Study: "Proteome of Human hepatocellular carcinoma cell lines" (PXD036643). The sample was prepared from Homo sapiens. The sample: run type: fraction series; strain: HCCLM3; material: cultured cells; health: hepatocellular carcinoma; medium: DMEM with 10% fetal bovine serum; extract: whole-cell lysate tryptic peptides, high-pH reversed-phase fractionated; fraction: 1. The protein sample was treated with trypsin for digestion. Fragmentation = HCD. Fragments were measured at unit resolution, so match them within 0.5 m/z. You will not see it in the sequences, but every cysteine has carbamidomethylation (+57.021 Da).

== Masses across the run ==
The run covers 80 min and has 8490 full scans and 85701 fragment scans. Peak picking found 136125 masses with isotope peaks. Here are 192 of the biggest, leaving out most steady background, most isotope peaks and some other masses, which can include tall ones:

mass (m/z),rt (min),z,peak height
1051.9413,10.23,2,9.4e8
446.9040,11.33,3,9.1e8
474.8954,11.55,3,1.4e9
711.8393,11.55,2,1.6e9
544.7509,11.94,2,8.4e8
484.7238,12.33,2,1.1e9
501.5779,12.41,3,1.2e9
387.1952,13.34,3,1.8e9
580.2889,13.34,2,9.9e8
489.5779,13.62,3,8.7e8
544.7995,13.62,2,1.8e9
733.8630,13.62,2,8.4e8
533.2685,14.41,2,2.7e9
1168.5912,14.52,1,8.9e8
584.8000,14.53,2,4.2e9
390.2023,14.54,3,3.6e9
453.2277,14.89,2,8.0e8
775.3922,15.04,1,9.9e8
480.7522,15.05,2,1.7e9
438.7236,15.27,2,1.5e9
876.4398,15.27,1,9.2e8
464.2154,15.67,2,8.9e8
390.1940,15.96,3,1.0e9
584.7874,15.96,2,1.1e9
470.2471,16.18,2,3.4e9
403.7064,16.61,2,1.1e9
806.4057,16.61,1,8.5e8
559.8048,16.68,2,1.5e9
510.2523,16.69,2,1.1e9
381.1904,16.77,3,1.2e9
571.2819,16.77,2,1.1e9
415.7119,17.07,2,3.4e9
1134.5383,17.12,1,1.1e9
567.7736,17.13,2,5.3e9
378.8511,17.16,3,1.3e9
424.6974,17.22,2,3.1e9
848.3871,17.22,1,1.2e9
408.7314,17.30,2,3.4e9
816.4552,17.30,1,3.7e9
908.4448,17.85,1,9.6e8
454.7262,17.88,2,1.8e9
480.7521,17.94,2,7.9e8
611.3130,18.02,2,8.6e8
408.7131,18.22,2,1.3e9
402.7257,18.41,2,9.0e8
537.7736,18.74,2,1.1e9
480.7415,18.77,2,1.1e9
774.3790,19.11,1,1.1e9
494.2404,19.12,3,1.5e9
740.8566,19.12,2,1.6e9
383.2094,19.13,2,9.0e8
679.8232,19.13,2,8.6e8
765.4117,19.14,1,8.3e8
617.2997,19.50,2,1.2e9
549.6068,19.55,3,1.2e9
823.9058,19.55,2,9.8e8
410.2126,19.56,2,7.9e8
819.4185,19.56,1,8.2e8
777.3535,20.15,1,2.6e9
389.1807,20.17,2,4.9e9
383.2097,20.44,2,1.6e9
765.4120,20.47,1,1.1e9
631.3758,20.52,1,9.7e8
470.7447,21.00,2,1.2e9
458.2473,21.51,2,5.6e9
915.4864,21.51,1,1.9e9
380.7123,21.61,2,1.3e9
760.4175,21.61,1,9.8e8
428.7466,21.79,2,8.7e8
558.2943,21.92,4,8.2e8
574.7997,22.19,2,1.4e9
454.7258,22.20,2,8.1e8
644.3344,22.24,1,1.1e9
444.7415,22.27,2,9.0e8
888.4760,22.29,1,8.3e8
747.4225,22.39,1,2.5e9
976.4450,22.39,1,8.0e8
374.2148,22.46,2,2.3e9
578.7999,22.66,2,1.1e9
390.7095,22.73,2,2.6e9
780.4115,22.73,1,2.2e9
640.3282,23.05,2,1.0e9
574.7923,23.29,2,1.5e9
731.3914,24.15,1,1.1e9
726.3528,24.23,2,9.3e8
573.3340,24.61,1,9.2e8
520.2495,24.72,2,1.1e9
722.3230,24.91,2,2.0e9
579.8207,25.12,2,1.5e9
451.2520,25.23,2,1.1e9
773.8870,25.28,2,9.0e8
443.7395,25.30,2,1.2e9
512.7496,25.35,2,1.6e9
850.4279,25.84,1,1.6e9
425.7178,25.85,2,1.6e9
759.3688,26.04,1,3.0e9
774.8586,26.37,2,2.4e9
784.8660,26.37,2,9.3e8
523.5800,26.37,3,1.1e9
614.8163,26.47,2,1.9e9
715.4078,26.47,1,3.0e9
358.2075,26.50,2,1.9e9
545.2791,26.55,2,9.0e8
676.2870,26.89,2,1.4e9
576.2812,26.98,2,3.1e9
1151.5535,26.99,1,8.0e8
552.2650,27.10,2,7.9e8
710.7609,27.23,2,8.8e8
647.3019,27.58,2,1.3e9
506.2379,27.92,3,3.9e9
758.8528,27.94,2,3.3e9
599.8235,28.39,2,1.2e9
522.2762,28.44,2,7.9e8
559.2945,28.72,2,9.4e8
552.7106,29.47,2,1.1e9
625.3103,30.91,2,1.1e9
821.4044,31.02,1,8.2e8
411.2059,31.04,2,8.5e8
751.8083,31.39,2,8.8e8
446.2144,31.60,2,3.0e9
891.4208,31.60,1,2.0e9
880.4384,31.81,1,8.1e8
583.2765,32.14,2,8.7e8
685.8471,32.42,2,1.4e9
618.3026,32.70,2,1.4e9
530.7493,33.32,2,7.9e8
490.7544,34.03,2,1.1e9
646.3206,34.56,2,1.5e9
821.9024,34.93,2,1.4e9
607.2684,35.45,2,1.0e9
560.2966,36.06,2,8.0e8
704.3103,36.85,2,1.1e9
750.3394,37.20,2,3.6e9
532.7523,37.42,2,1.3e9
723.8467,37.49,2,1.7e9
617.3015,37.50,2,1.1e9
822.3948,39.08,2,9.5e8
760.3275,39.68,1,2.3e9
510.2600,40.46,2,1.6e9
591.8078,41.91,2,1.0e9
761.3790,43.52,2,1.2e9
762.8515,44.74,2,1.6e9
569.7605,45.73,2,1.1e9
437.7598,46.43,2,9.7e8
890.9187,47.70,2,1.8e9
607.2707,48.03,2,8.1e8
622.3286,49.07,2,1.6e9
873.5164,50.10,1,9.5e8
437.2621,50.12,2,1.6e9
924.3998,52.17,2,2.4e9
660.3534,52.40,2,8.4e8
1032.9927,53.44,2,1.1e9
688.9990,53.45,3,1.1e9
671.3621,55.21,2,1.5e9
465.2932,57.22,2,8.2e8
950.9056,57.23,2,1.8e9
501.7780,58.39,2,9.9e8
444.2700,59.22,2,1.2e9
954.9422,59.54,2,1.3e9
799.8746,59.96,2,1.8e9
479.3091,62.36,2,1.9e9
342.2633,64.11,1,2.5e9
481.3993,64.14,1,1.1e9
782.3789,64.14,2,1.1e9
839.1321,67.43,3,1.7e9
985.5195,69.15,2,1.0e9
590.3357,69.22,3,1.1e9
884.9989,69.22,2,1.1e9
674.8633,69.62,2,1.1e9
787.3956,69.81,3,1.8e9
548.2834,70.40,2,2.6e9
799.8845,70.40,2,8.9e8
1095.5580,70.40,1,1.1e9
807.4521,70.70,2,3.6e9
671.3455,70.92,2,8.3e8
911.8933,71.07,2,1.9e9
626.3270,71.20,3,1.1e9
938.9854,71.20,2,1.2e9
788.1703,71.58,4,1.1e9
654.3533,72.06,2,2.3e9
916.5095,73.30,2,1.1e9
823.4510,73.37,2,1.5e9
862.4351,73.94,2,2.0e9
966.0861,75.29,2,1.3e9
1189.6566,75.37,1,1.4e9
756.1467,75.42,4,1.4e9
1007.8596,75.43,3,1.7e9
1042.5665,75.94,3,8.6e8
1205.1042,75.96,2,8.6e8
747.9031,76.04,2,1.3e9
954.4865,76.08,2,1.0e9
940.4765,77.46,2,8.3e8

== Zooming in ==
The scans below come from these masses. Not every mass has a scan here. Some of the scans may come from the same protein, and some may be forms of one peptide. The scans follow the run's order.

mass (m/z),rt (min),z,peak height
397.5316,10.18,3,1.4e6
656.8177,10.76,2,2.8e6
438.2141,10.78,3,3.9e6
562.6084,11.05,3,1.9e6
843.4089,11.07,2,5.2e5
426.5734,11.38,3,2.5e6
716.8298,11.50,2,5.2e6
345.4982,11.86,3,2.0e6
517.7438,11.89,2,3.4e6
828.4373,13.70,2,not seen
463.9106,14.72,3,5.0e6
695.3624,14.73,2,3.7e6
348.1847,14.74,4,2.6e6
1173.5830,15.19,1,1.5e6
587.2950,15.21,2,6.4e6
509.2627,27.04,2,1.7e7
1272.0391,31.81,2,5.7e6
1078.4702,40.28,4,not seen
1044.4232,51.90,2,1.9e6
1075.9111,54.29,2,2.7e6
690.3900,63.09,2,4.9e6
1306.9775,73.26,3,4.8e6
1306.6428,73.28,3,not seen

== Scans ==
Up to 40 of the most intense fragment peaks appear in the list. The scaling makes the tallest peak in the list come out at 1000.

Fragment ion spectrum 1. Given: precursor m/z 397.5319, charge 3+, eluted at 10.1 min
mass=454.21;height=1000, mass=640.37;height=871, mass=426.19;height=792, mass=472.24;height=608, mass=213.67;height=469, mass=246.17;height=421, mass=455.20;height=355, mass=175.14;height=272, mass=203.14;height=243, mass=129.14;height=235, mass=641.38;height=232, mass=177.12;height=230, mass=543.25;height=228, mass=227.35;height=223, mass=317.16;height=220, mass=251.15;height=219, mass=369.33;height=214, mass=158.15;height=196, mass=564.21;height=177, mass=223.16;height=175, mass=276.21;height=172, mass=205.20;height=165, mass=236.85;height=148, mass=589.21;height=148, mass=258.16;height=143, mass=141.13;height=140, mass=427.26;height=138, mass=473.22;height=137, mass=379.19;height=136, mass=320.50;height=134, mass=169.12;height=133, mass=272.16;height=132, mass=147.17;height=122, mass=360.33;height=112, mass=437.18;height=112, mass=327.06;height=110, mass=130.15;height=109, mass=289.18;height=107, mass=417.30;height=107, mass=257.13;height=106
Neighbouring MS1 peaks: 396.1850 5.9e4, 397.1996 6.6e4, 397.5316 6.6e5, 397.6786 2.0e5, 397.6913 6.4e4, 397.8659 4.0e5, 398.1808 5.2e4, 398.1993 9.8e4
Explained peaks: 175.14: y1; 246.17: y2; 472.24: y4; 236.85: y4^2; 543.25: y5; 272.16: y5^2; 640.37: y6; 369.33: y7^2; 317.16: b2; 454.21: b3; 276.21: b4^2; 158.15: y1-17; 437.18: b3-17; 129.14: a1; 289.18: a2; 426.19: a3; 360.33: b6^2 or y7-18^2; 455.20: b3+i; 641.38: y6+i
Proposed sequence: RCHPPAPEAR, probability 0.99
From: DNA-binding protein REPIN1 (REPIN1, Q9BWE0)

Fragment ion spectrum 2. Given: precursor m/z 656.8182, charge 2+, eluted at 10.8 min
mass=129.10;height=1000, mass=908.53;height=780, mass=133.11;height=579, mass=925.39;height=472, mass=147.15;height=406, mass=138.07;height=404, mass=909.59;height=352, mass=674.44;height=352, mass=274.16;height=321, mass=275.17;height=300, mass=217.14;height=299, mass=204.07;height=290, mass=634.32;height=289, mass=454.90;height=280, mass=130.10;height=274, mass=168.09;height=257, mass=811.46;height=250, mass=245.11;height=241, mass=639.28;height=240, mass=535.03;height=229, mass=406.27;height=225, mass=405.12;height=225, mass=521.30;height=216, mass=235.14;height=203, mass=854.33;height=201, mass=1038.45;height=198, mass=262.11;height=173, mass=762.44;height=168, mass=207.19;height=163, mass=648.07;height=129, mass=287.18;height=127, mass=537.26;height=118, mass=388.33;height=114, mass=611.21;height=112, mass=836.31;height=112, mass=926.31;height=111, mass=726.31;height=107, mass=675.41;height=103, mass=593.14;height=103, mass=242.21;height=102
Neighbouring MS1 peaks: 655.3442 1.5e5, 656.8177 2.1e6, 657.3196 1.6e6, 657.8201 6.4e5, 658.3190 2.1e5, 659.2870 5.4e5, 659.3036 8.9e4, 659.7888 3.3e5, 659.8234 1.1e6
Explained peaks: 147.15: y1; 388.33: y3; 674.44: y6; 811.46: y7; 406.27: y7^2; 908.53: y8; 454.90: y8^2; 535.03: y9^2; 245.11: b2; 405.12: b3; 639.28: b5; 726.31: b6; 854.33: b7; 925.39: b8; 1038.45: b9; 129.10: y1-18; 836.31: b7-18; 217.14: a2; 611.21: a5; 648.07: prec-18^2; 675.41: y6+i; 909.59: y8+i; 926.31: b8+i
Proposed sequence: DECPHSQALKK, probability 0.99
From: Anterior gradient protein 2 homolog (AGR2, O95994)

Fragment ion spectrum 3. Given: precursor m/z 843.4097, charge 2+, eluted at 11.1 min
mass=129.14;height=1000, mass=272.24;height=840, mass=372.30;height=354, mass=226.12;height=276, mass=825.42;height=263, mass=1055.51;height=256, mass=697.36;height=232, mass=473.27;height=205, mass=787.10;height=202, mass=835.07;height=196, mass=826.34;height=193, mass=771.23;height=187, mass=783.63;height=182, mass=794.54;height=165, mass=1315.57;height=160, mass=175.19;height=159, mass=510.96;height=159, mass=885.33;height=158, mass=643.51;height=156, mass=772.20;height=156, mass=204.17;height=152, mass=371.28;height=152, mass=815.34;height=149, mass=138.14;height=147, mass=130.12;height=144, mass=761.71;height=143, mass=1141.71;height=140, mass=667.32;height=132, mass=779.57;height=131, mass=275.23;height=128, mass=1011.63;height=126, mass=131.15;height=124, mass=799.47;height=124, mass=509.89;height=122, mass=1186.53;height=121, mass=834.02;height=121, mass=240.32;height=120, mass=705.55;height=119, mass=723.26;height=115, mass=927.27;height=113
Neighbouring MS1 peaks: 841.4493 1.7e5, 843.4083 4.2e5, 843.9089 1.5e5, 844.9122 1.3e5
Explained peaks: 275.23: y2; 372.30: y3; 473.27: y4; 697.36: y6; 1055.51: y9; 1186.53: y10; 1315.57: y11; 787.10: y13^2; 371.28: b3; 129.14: y1-18
Proposed sequence: IKEEMNEDHSTPKK, probability 0.99
From: Serine/threonine-protein kinase TAO3 (TAOK3, Q9H2K8)

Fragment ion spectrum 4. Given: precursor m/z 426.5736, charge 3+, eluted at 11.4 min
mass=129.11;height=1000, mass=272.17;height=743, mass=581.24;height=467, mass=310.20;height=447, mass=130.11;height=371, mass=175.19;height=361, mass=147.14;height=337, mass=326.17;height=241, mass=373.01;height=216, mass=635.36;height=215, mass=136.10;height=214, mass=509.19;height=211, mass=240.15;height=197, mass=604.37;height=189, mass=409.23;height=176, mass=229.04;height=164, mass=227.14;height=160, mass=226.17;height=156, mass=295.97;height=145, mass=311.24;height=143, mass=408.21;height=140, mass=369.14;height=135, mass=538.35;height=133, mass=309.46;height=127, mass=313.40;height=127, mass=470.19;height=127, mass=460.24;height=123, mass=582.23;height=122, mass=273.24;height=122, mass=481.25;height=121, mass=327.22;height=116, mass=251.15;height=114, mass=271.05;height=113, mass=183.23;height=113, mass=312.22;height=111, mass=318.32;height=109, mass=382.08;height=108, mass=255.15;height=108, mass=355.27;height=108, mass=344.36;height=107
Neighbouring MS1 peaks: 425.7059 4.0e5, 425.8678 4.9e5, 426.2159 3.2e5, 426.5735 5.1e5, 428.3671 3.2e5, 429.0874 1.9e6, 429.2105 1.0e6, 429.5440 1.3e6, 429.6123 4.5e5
Explained peaks: 147.14: y1; 310.20: y2; 538.35: y4; 635.36: y5; 318.32: y5^2; 408.21: y3-17; 240.15: b2-17; 313.40: b5-18^2; 129.11: y1-18 or b2^2; 136.10: immonium Y
Proposed sequence: KKEEKPLDYK, probability 0.99
From: F-box only protein 9 (FBXO9, Q9UK97)

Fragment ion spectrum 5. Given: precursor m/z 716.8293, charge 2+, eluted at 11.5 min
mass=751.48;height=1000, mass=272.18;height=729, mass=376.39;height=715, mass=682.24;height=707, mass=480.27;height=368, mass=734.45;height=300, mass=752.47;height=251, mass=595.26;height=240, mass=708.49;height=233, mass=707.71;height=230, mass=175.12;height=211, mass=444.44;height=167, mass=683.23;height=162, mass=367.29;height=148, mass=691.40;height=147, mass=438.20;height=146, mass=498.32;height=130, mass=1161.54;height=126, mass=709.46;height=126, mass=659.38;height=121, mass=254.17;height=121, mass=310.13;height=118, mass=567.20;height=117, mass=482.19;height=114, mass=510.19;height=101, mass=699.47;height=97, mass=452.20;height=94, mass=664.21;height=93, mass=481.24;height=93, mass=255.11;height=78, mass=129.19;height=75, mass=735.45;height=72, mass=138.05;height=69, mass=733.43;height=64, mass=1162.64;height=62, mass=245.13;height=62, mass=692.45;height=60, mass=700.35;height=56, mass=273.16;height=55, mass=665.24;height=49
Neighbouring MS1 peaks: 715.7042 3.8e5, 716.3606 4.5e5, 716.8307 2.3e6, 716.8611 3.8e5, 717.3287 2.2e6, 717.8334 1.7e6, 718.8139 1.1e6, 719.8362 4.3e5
Explained peaks: 175.12: y1; 272.18: y2; 498.32: y4; 751.48: y6; 376.39: y6^2; 595.26: y11^2; 659.38: y12^2; 245.13: b2; 510.19: b5; 567.20: b6; 682.24: b7; 1161.54: b11; 254.17: y2-18; 480.27: y4-18; 733.43: y6-18; 734.45: y6-17; 367.29: y6-18^2; 664.21: b7-18; 482.19: a5; 707.71: prec-18^2; 683.23: b7+i; 735.45: y6-17+i; 752.47: y6+i; 1162.64: b11+i
Proposed sequence: DEAGHGDPRPEPR, probability 0.99
From: Serine/threonine-protein kinase TAO3 (TAOK3, Q9H2K8)

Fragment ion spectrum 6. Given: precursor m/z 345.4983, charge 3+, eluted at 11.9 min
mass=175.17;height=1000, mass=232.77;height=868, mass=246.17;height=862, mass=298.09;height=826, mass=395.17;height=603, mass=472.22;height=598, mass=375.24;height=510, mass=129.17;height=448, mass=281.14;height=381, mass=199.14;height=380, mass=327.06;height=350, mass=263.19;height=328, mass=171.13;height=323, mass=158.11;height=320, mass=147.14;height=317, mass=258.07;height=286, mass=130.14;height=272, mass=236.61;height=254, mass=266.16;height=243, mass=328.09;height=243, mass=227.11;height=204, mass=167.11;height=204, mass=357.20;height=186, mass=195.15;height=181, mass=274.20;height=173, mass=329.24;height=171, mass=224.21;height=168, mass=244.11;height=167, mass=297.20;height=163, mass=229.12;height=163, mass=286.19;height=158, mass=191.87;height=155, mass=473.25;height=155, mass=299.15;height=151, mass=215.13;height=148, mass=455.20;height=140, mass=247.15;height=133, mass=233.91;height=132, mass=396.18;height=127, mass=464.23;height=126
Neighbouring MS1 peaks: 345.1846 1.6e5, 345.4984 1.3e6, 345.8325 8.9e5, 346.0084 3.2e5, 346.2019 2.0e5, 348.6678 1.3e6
Relative to scan 1, the neutral mass is about 156.10 Da lighter. Recurring here: that scan's y1, y2, y4 and y4^2. Shifted by that mass: scan 1's b3 to 298.09 (b2 here).
Explained peaks: 175.17: y1; 246.17: y2; 375.24: y3; 472.22: y4; 236.61: y4^2; 298.09: b2; 229.12: y2-17; 357.20: y3-18; 395.17: b3 or b7^2; 473.25: y4+i
Proposed sequence: CHPPAPEAR, probability 0.99
From: DNA-binding protein REPIN1 (REPIN1, Q9BWE0)

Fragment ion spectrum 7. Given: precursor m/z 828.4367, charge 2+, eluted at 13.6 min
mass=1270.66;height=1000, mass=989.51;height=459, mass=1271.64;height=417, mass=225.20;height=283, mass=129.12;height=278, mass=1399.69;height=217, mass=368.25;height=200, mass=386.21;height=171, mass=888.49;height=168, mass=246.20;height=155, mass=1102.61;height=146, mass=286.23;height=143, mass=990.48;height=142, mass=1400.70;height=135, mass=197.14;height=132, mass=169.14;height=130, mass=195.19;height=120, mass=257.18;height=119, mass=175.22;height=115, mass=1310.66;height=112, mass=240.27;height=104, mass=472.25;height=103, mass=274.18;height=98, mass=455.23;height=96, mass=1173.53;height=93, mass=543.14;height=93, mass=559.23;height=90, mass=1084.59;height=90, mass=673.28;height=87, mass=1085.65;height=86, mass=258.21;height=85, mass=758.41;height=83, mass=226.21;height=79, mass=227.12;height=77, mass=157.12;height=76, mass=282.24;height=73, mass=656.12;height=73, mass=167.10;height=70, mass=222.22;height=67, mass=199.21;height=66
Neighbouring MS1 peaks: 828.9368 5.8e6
Explained peaks: 175.22: y1; 246.20: y2; 472.25: y4; 559.23: y5; 673.28: y6; 888.49: y8; 989.51: y9; 1102.61: y10; 1173.53: y11; 1270.66: y12; 1399.69: y13; 257.18: b2; 386.21: b3; 157.12: y1-18; 1084.59: y10-18; 240.27: b2-17; 368.25: b3-18; 455.23: y4-17 or a4; 990.48: y9+i; 1271.64: y12+i; 1400.70: y13+i
Proposed sequence: KKEPAITSQNSPEAR, probability 0.99
From: Transcription elongation factor A protein 1 (TCEA1, P23193)

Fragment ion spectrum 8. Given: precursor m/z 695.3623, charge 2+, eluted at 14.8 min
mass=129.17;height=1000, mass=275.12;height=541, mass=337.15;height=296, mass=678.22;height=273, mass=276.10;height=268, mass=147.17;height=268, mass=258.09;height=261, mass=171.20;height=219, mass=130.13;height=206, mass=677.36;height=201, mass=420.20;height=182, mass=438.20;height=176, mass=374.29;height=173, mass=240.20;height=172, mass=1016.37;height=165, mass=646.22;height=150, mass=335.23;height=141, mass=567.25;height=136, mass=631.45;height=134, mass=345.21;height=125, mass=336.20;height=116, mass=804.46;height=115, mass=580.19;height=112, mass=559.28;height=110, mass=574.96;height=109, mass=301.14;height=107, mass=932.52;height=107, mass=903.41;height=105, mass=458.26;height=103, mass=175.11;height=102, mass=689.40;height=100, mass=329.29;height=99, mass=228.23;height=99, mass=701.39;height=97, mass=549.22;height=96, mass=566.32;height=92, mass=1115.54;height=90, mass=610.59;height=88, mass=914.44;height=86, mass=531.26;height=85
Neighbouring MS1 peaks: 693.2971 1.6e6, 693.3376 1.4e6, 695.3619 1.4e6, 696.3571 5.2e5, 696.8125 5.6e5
Explained peaks: 147.17: y1; 275.12: y2; 374.29: y3; 689.40: y6; 345.21: y6^2; 804.46: y7; 932.52: y8; 531.26: y9^2; 574.96: y10^2; 610.59: y11^2; 171.20: b2; 329.29: b4; 458.26: b5; 701.39: b7; 1016.37: b10; 1115.54: b11; 129.17: y1-18; 301.14: a4
Proposed sequence: LGASEKDAEDVKK, probability 0.99
From: Serine/threonine-protein kinase N2 (PKN2, Q16513)

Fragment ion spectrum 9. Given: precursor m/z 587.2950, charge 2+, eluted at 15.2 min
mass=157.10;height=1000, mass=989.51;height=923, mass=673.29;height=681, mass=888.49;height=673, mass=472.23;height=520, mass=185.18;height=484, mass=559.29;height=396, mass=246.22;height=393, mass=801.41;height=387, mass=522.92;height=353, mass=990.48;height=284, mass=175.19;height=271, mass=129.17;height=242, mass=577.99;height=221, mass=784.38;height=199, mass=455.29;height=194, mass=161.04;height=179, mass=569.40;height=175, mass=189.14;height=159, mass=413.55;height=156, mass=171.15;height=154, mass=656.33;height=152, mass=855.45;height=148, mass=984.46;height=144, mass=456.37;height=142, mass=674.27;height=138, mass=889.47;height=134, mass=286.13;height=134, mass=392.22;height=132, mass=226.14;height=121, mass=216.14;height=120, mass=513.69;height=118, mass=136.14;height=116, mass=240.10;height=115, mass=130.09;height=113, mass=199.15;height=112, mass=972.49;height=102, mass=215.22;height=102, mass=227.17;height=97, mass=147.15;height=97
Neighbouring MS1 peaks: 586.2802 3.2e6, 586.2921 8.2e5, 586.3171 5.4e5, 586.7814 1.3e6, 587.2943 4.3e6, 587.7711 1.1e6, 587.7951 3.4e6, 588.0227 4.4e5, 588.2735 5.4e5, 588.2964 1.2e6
Relative to scan 7, this peptide measures about 482.28 Da lighter. Recurring here: scan 7's y1, y2, y4, y5, y6, y8 and y9.
Explained peaks: 175.19: y1; 246.22: y2; 472.23: y4; 559.29: y5; 673.29: y6; 801.41: y7; 888.49: y8; 989.51: y9; 185.18: b2; 286.13: b3; 455.29: y4-17; 656.33: y6-17; 784.38: y7-17; 972.49: y9-17; 157.10: a2; 674.27: y6+i; 889.47: y8+i; 990.48: y9+i
Proposed sequence: AITSQNSPEAR, probability 0.99
From: Transcription elongation factor A protein 1 (TCEA1, P23193)

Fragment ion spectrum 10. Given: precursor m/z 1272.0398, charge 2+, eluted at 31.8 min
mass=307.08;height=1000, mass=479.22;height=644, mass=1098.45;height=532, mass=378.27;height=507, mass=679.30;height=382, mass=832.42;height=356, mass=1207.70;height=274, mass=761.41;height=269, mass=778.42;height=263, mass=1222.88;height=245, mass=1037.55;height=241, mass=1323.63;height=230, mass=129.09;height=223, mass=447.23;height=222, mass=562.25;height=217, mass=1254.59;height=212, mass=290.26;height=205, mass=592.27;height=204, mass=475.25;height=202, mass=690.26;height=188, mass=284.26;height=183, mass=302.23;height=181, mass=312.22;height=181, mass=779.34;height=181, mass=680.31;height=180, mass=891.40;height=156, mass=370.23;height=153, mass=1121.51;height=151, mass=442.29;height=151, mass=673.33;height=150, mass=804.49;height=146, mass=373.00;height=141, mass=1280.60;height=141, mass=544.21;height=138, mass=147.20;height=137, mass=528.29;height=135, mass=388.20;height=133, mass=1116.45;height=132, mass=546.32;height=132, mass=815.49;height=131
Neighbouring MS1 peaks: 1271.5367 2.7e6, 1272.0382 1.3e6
Explained peaks: 147.20: y1; 546.32: b4; 673.33: b12^2; 129.09: y1-18; 761.41: y7-18; 1280.60: y12-17; 528.29: b4-18
Proposed sequence: CKPCPVAQSAM[Oxidation]VCGSDGHSYTSK, probability 0.25 or EGGSGSPSFSSPMDIFDM[Oxidation]FFGGGGR picked at isotope +1, probability 0.15

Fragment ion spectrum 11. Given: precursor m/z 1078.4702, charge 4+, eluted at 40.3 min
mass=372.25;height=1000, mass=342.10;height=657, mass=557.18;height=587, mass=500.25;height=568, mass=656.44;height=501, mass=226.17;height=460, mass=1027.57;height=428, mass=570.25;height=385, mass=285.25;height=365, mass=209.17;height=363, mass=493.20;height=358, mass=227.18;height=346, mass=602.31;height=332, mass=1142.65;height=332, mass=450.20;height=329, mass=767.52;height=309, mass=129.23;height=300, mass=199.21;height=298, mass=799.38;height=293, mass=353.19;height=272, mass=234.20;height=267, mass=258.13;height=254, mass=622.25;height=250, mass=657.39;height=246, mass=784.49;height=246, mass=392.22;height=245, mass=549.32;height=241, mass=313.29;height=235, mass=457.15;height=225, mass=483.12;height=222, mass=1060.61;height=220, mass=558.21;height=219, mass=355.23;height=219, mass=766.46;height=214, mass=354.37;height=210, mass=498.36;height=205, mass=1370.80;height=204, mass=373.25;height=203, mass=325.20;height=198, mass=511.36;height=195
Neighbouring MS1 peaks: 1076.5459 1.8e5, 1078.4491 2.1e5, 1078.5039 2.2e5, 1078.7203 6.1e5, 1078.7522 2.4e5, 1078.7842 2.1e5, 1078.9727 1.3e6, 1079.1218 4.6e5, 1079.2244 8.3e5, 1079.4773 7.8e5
Explained peaks: 372.25: y3; 500.25: y4; 656.44: y6; 784.49: y7; 1027.57: y10; 1142.65: y11; 1370.80: y13; 258.13: y2-17; 355.23: y3-17; 766.46: y7-18; 209.17: b2-18; 353.19: b4-18; 199.21: a2; 799.38: y22^3 or y15^2; 373.25: y3+i; 657.39: y6+i
Proposed sequence: EPGSGTESDTSPDFHNQENEPSQEDPEDLDGSVQGVKPQK, probability 0.90
From: Chromatin modification-related protein MEAF6 (MEAF6, Q9HAF1)

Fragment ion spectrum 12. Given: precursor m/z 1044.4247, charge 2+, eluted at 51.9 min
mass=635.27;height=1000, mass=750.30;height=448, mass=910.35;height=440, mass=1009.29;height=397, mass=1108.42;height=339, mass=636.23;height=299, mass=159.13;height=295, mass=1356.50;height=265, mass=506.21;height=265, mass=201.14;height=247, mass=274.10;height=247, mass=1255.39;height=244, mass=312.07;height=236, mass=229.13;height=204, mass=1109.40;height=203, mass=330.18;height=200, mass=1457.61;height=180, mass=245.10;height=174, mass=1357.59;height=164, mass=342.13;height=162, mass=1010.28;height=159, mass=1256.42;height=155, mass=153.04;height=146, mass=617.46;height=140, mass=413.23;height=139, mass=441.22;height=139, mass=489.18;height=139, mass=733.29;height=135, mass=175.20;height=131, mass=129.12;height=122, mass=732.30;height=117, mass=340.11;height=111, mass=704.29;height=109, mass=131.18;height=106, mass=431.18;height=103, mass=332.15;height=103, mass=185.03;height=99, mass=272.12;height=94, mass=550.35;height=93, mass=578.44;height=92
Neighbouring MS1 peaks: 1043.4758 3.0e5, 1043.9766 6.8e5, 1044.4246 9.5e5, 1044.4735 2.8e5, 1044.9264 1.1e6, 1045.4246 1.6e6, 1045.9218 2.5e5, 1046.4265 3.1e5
Explained peaks: 175.20: y1; 506.21: y4; 635.27: y5; 750.30: y6; 910.35: y7; 1009.29: y8; 1108.42: y9; 1255.39: y10; 1356.50: y11; 1457.61: y12; 159.13: b2; 274.10: b3; 732.30: b7; 272.12: y2-17; 489.18: y4-17; 733.29: y6-17; 131.18: a2; 704.29: a7; 636.23: y5+i; 1010.28: y8+i; 1109.40: y9+i; 1256.42: y10+i; 1357.59: y11+i
Proposed sequence: SADEPMTTFVVCN[Deamidated]ECGNR, probability 0.95
From: Transcription elongation factor A protein 1 (TCEA1, P23193)

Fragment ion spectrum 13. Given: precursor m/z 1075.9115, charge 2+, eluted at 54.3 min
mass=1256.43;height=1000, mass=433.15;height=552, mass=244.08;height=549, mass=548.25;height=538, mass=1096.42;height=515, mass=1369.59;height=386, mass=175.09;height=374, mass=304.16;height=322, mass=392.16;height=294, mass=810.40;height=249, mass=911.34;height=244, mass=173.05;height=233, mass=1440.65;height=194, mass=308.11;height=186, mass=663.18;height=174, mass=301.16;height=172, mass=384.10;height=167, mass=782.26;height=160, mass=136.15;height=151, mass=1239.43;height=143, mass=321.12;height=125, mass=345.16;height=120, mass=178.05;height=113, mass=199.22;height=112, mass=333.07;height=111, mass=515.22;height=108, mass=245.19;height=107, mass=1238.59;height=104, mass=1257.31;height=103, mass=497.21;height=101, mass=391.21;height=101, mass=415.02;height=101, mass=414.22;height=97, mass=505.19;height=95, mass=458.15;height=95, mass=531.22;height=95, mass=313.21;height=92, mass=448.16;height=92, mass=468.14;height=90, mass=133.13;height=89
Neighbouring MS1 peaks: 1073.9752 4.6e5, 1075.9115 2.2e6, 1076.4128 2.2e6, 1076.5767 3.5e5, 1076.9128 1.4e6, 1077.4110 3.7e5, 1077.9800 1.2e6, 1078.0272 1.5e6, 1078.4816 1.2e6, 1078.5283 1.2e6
Explained peaks: 175.09: y1; 304.16: y2; 433.15: y3; 548.25: y4; 663.18: y5; 810.40: y6; 911.34: y7; 1096.42: y9; 1256.43: y10; 1369.59: y11; 1440.65: y12; 173.05: b2; 244.08: b3; 391.21: b4; 782.26: b7; 531.22: y4-17; 1239.43: y10-17; 1257.31: y10+i
Proposed sequence: DGAFCCAICGQTFDDEER, probability 0.99
From: DNA-binding protein REPIN1 (REPIN1, Q9BWE0)

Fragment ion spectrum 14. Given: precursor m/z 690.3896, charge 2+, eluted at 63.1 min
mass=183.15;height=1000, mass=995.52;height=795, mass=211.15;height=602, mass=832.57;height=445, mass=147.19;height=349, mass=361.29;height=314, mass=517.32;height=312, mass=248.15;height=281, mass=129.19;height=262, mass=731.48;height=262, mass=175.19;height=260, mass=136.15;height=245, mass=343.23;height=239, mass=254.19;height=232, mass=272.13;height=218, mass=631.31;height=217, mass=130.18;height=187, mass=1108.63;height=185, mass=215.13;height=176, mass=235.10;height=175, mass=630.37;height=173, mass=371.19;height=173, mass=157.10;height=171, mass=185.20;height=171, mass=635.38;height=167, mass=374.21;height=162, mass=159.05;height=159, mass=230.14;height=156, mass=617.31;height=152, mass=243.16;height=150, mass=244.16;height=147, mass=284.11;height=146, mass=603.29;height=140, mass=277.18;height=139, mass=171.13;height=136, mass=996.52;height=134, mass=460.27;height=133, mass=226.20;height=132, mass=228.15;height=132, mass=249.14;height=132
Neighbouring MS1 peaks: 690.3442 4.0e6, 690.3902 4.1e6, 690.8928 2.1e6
Explained peaks: 147.19: y1; 248.15: y2; 361.29: y3; 460.27: y4; 517.32: y5; 630.37: y6; 731.48: y7; 832.57: y8; 995.52: y9; 1108.63: y10; 603.29: y11^2; 175.19: b2; 272.13: b3; 129.19: y1-18; 230.14: y2-18; 343.23: y3-18; 157.10: b2-18; 254.19: b3-18; 631.31: b6-18; 136.15: immonium Y; 996.52: y9+i
Proposed sequence: SSPLYTTLGVITK, probability 0.99
From: Ribosome biogenesis protein NSA2 homolog (NSA2, O95478)

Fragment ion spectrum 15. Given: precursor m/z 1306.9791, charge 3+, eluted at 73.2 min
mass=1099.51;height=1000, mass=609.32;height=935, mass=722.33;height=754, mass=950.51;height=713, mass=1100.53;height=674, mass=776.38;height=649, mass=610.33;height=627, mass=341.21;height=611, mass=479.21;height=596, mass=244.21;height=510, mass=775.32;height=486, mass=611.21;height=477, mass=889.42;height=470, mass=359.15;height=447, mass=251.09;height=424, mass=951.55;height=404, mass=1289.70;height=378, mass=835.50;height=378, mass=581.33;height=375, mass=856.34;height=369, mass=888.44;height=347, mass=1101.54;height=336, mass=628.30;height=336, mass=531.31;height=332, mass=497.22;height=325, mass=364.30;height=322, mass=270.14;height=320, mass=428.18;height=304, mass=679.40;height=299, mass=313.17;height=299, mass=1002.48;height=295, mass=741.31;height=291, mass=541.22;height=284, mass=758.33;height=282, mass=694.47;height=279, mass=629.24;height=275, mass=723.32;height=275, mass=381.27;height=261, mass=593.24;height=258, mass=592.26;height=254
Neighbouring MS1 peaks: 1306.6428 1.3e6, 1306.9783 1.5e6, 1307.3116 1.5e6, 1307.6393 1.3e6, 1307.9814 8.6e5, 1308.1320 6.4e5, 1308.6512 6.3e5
Explained peaks: 244.21: y2; 381.27: y3; 541.22: y4; 741.31: y6; 428.18: y7^2; 1002.48: y8; 1099.51: y9; 359.15: b4; 609.32: b6; 722.33: b7; 835.50: b8; 950.51: b9; 270.14: b3-18; 341.21: b4-18; 592.26: b6-17; 679.40: b13-18^2; 694.47: a7; 581.33: b11^2 or a6; 1100.53: y9+i
Proposed sequence: VTSAIHLIDPNTLQVADIDGSTFWSHPFNSLCHPK picked at isotope +1, probability 0.90
From: 60S ribosomal export protein NMD3 (NMD3, Q96D46)

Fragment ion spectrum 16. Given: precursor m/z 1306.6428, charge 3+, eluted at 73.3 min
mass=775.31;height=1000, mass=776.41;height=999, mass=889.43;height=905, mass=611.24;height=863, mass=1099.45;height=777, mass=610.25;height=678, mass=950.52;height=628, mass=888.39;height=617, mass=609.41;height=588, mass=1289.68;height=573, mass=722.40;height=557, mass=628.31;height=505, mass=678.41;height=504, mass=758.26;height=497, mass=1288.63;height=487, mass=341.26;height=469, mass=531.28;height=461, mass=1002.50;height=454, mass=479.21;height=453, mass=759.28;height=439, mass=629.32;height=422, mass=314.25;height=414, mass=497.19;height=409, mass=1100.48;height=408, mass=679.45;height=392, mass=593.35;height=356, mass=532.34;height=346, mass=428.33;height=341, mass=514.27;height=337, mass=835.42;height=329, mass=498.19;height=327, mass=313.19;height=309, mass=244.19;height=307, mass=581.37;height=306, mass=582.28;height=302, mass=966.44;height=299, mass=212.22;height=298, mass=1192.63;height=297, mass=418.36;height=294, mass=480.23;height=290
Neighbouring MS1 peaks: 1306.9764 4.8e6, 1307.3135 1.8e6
Explained peaks: 244.19: y2; 428.33: y7^2; 1002.50: y8; 1099.45: y9; 609.41: b6; 722.40: b7; 835.42: b8; 418.36: b8^2; 950.52: b9; 581.37: b11^2 or a6; 1100.48: y9+i
Proposed sequence: VTSAIHLIDPNTLQVADIDGSTFWSHPFNSLCHPK, probability 0.90
From: 60S ribosomal export protein NMD3 (NMD3, Q96D46)

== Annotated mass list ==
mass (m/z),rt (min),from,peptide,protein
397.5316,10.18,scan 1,RCHPPAPEAR,REPIN1
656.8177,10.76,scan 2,DECPHSQALKK,AGR2
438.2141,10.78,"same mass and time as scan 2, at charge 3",DECPHSQALKK,AGR2
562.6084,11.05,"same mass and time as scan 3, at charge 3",IKEEMNEDHSTPKK,TAOK3
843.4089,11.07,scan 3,IKEEMNEDHSTPKK,TAOK3
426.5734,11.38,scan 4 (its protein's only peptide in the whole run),KKEEKPLDYK,FBXO9 (rests on one peptide)
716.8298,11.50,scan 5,DEAGHGDPRPEPR,TAOK3
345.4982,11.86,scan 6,CHPPAPEAR,REPIN1
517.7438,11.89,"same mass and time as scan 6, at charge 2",CHPPAPEAR,REPIN1
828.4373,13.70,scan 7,KKEPAITSQNSPEAR,TCEA1
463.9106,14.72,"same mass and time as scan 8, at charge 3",LGASEKDAEDVKK,PKN2
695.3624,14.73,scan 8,LGASEKDAEDVKK,PKN2
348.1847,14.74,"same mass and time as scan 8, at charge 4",LGASEKDAEDVKK,PKN2
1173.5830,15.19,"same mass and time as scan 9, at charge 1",AITSQNSPEAR,TCEA1
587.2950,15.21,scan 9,AITSQNSPEAR,TCEA1
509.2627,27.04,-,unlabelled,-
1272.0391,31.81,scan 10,CKPCPVAQSAM[Oxidation]VCGSDGHSYTSK (only a guess),-
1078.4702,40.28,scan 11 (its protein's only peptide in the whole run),EPGSGTESDTSPDFHNQENEPSQEDPEDLDGSVQGVKPQK,MEAF6 (rests on one peptide)
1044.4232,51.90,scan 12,SADEPMTTFVVCN[Deamidated]ECGNR,TCEA1
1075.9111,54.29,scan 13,DGAFCCAICGQTFDDEER,REPIN1
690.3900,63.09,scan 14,SSPLYTTLGVITK,NSA2
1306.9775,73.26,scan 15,VTSAIHLIDPNTLQVADIDGSTFWSHPFNSLCHPK picked at isotope +1,NMD3
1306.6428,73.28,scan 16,VTSAIHLIDPNTLQVADIDGSTFWSHPFNSLCHPK,NMD3

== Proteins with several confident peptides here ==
- Scans 1, 6 and 13: 3 peptides of DNA-binding protein REPIN1 (REPIN1, Q9BWE0). These scans cover residues 166-175 and 540-557 of its 567 residues.
- Scans 3 and 5: 2 peptides of Serine/threonine-protein kinase TAO3 (TAOK3, Q9H2K8). These scans cover residues 405-417 and 563-576 of its 898 residues.
- Scans 7, 9 and 12: 3 peptides of Transcription elongation factor A protein 1 (TCEA1, P23193). These scans cover residues 90-104 and 280-297 of its 301 residues.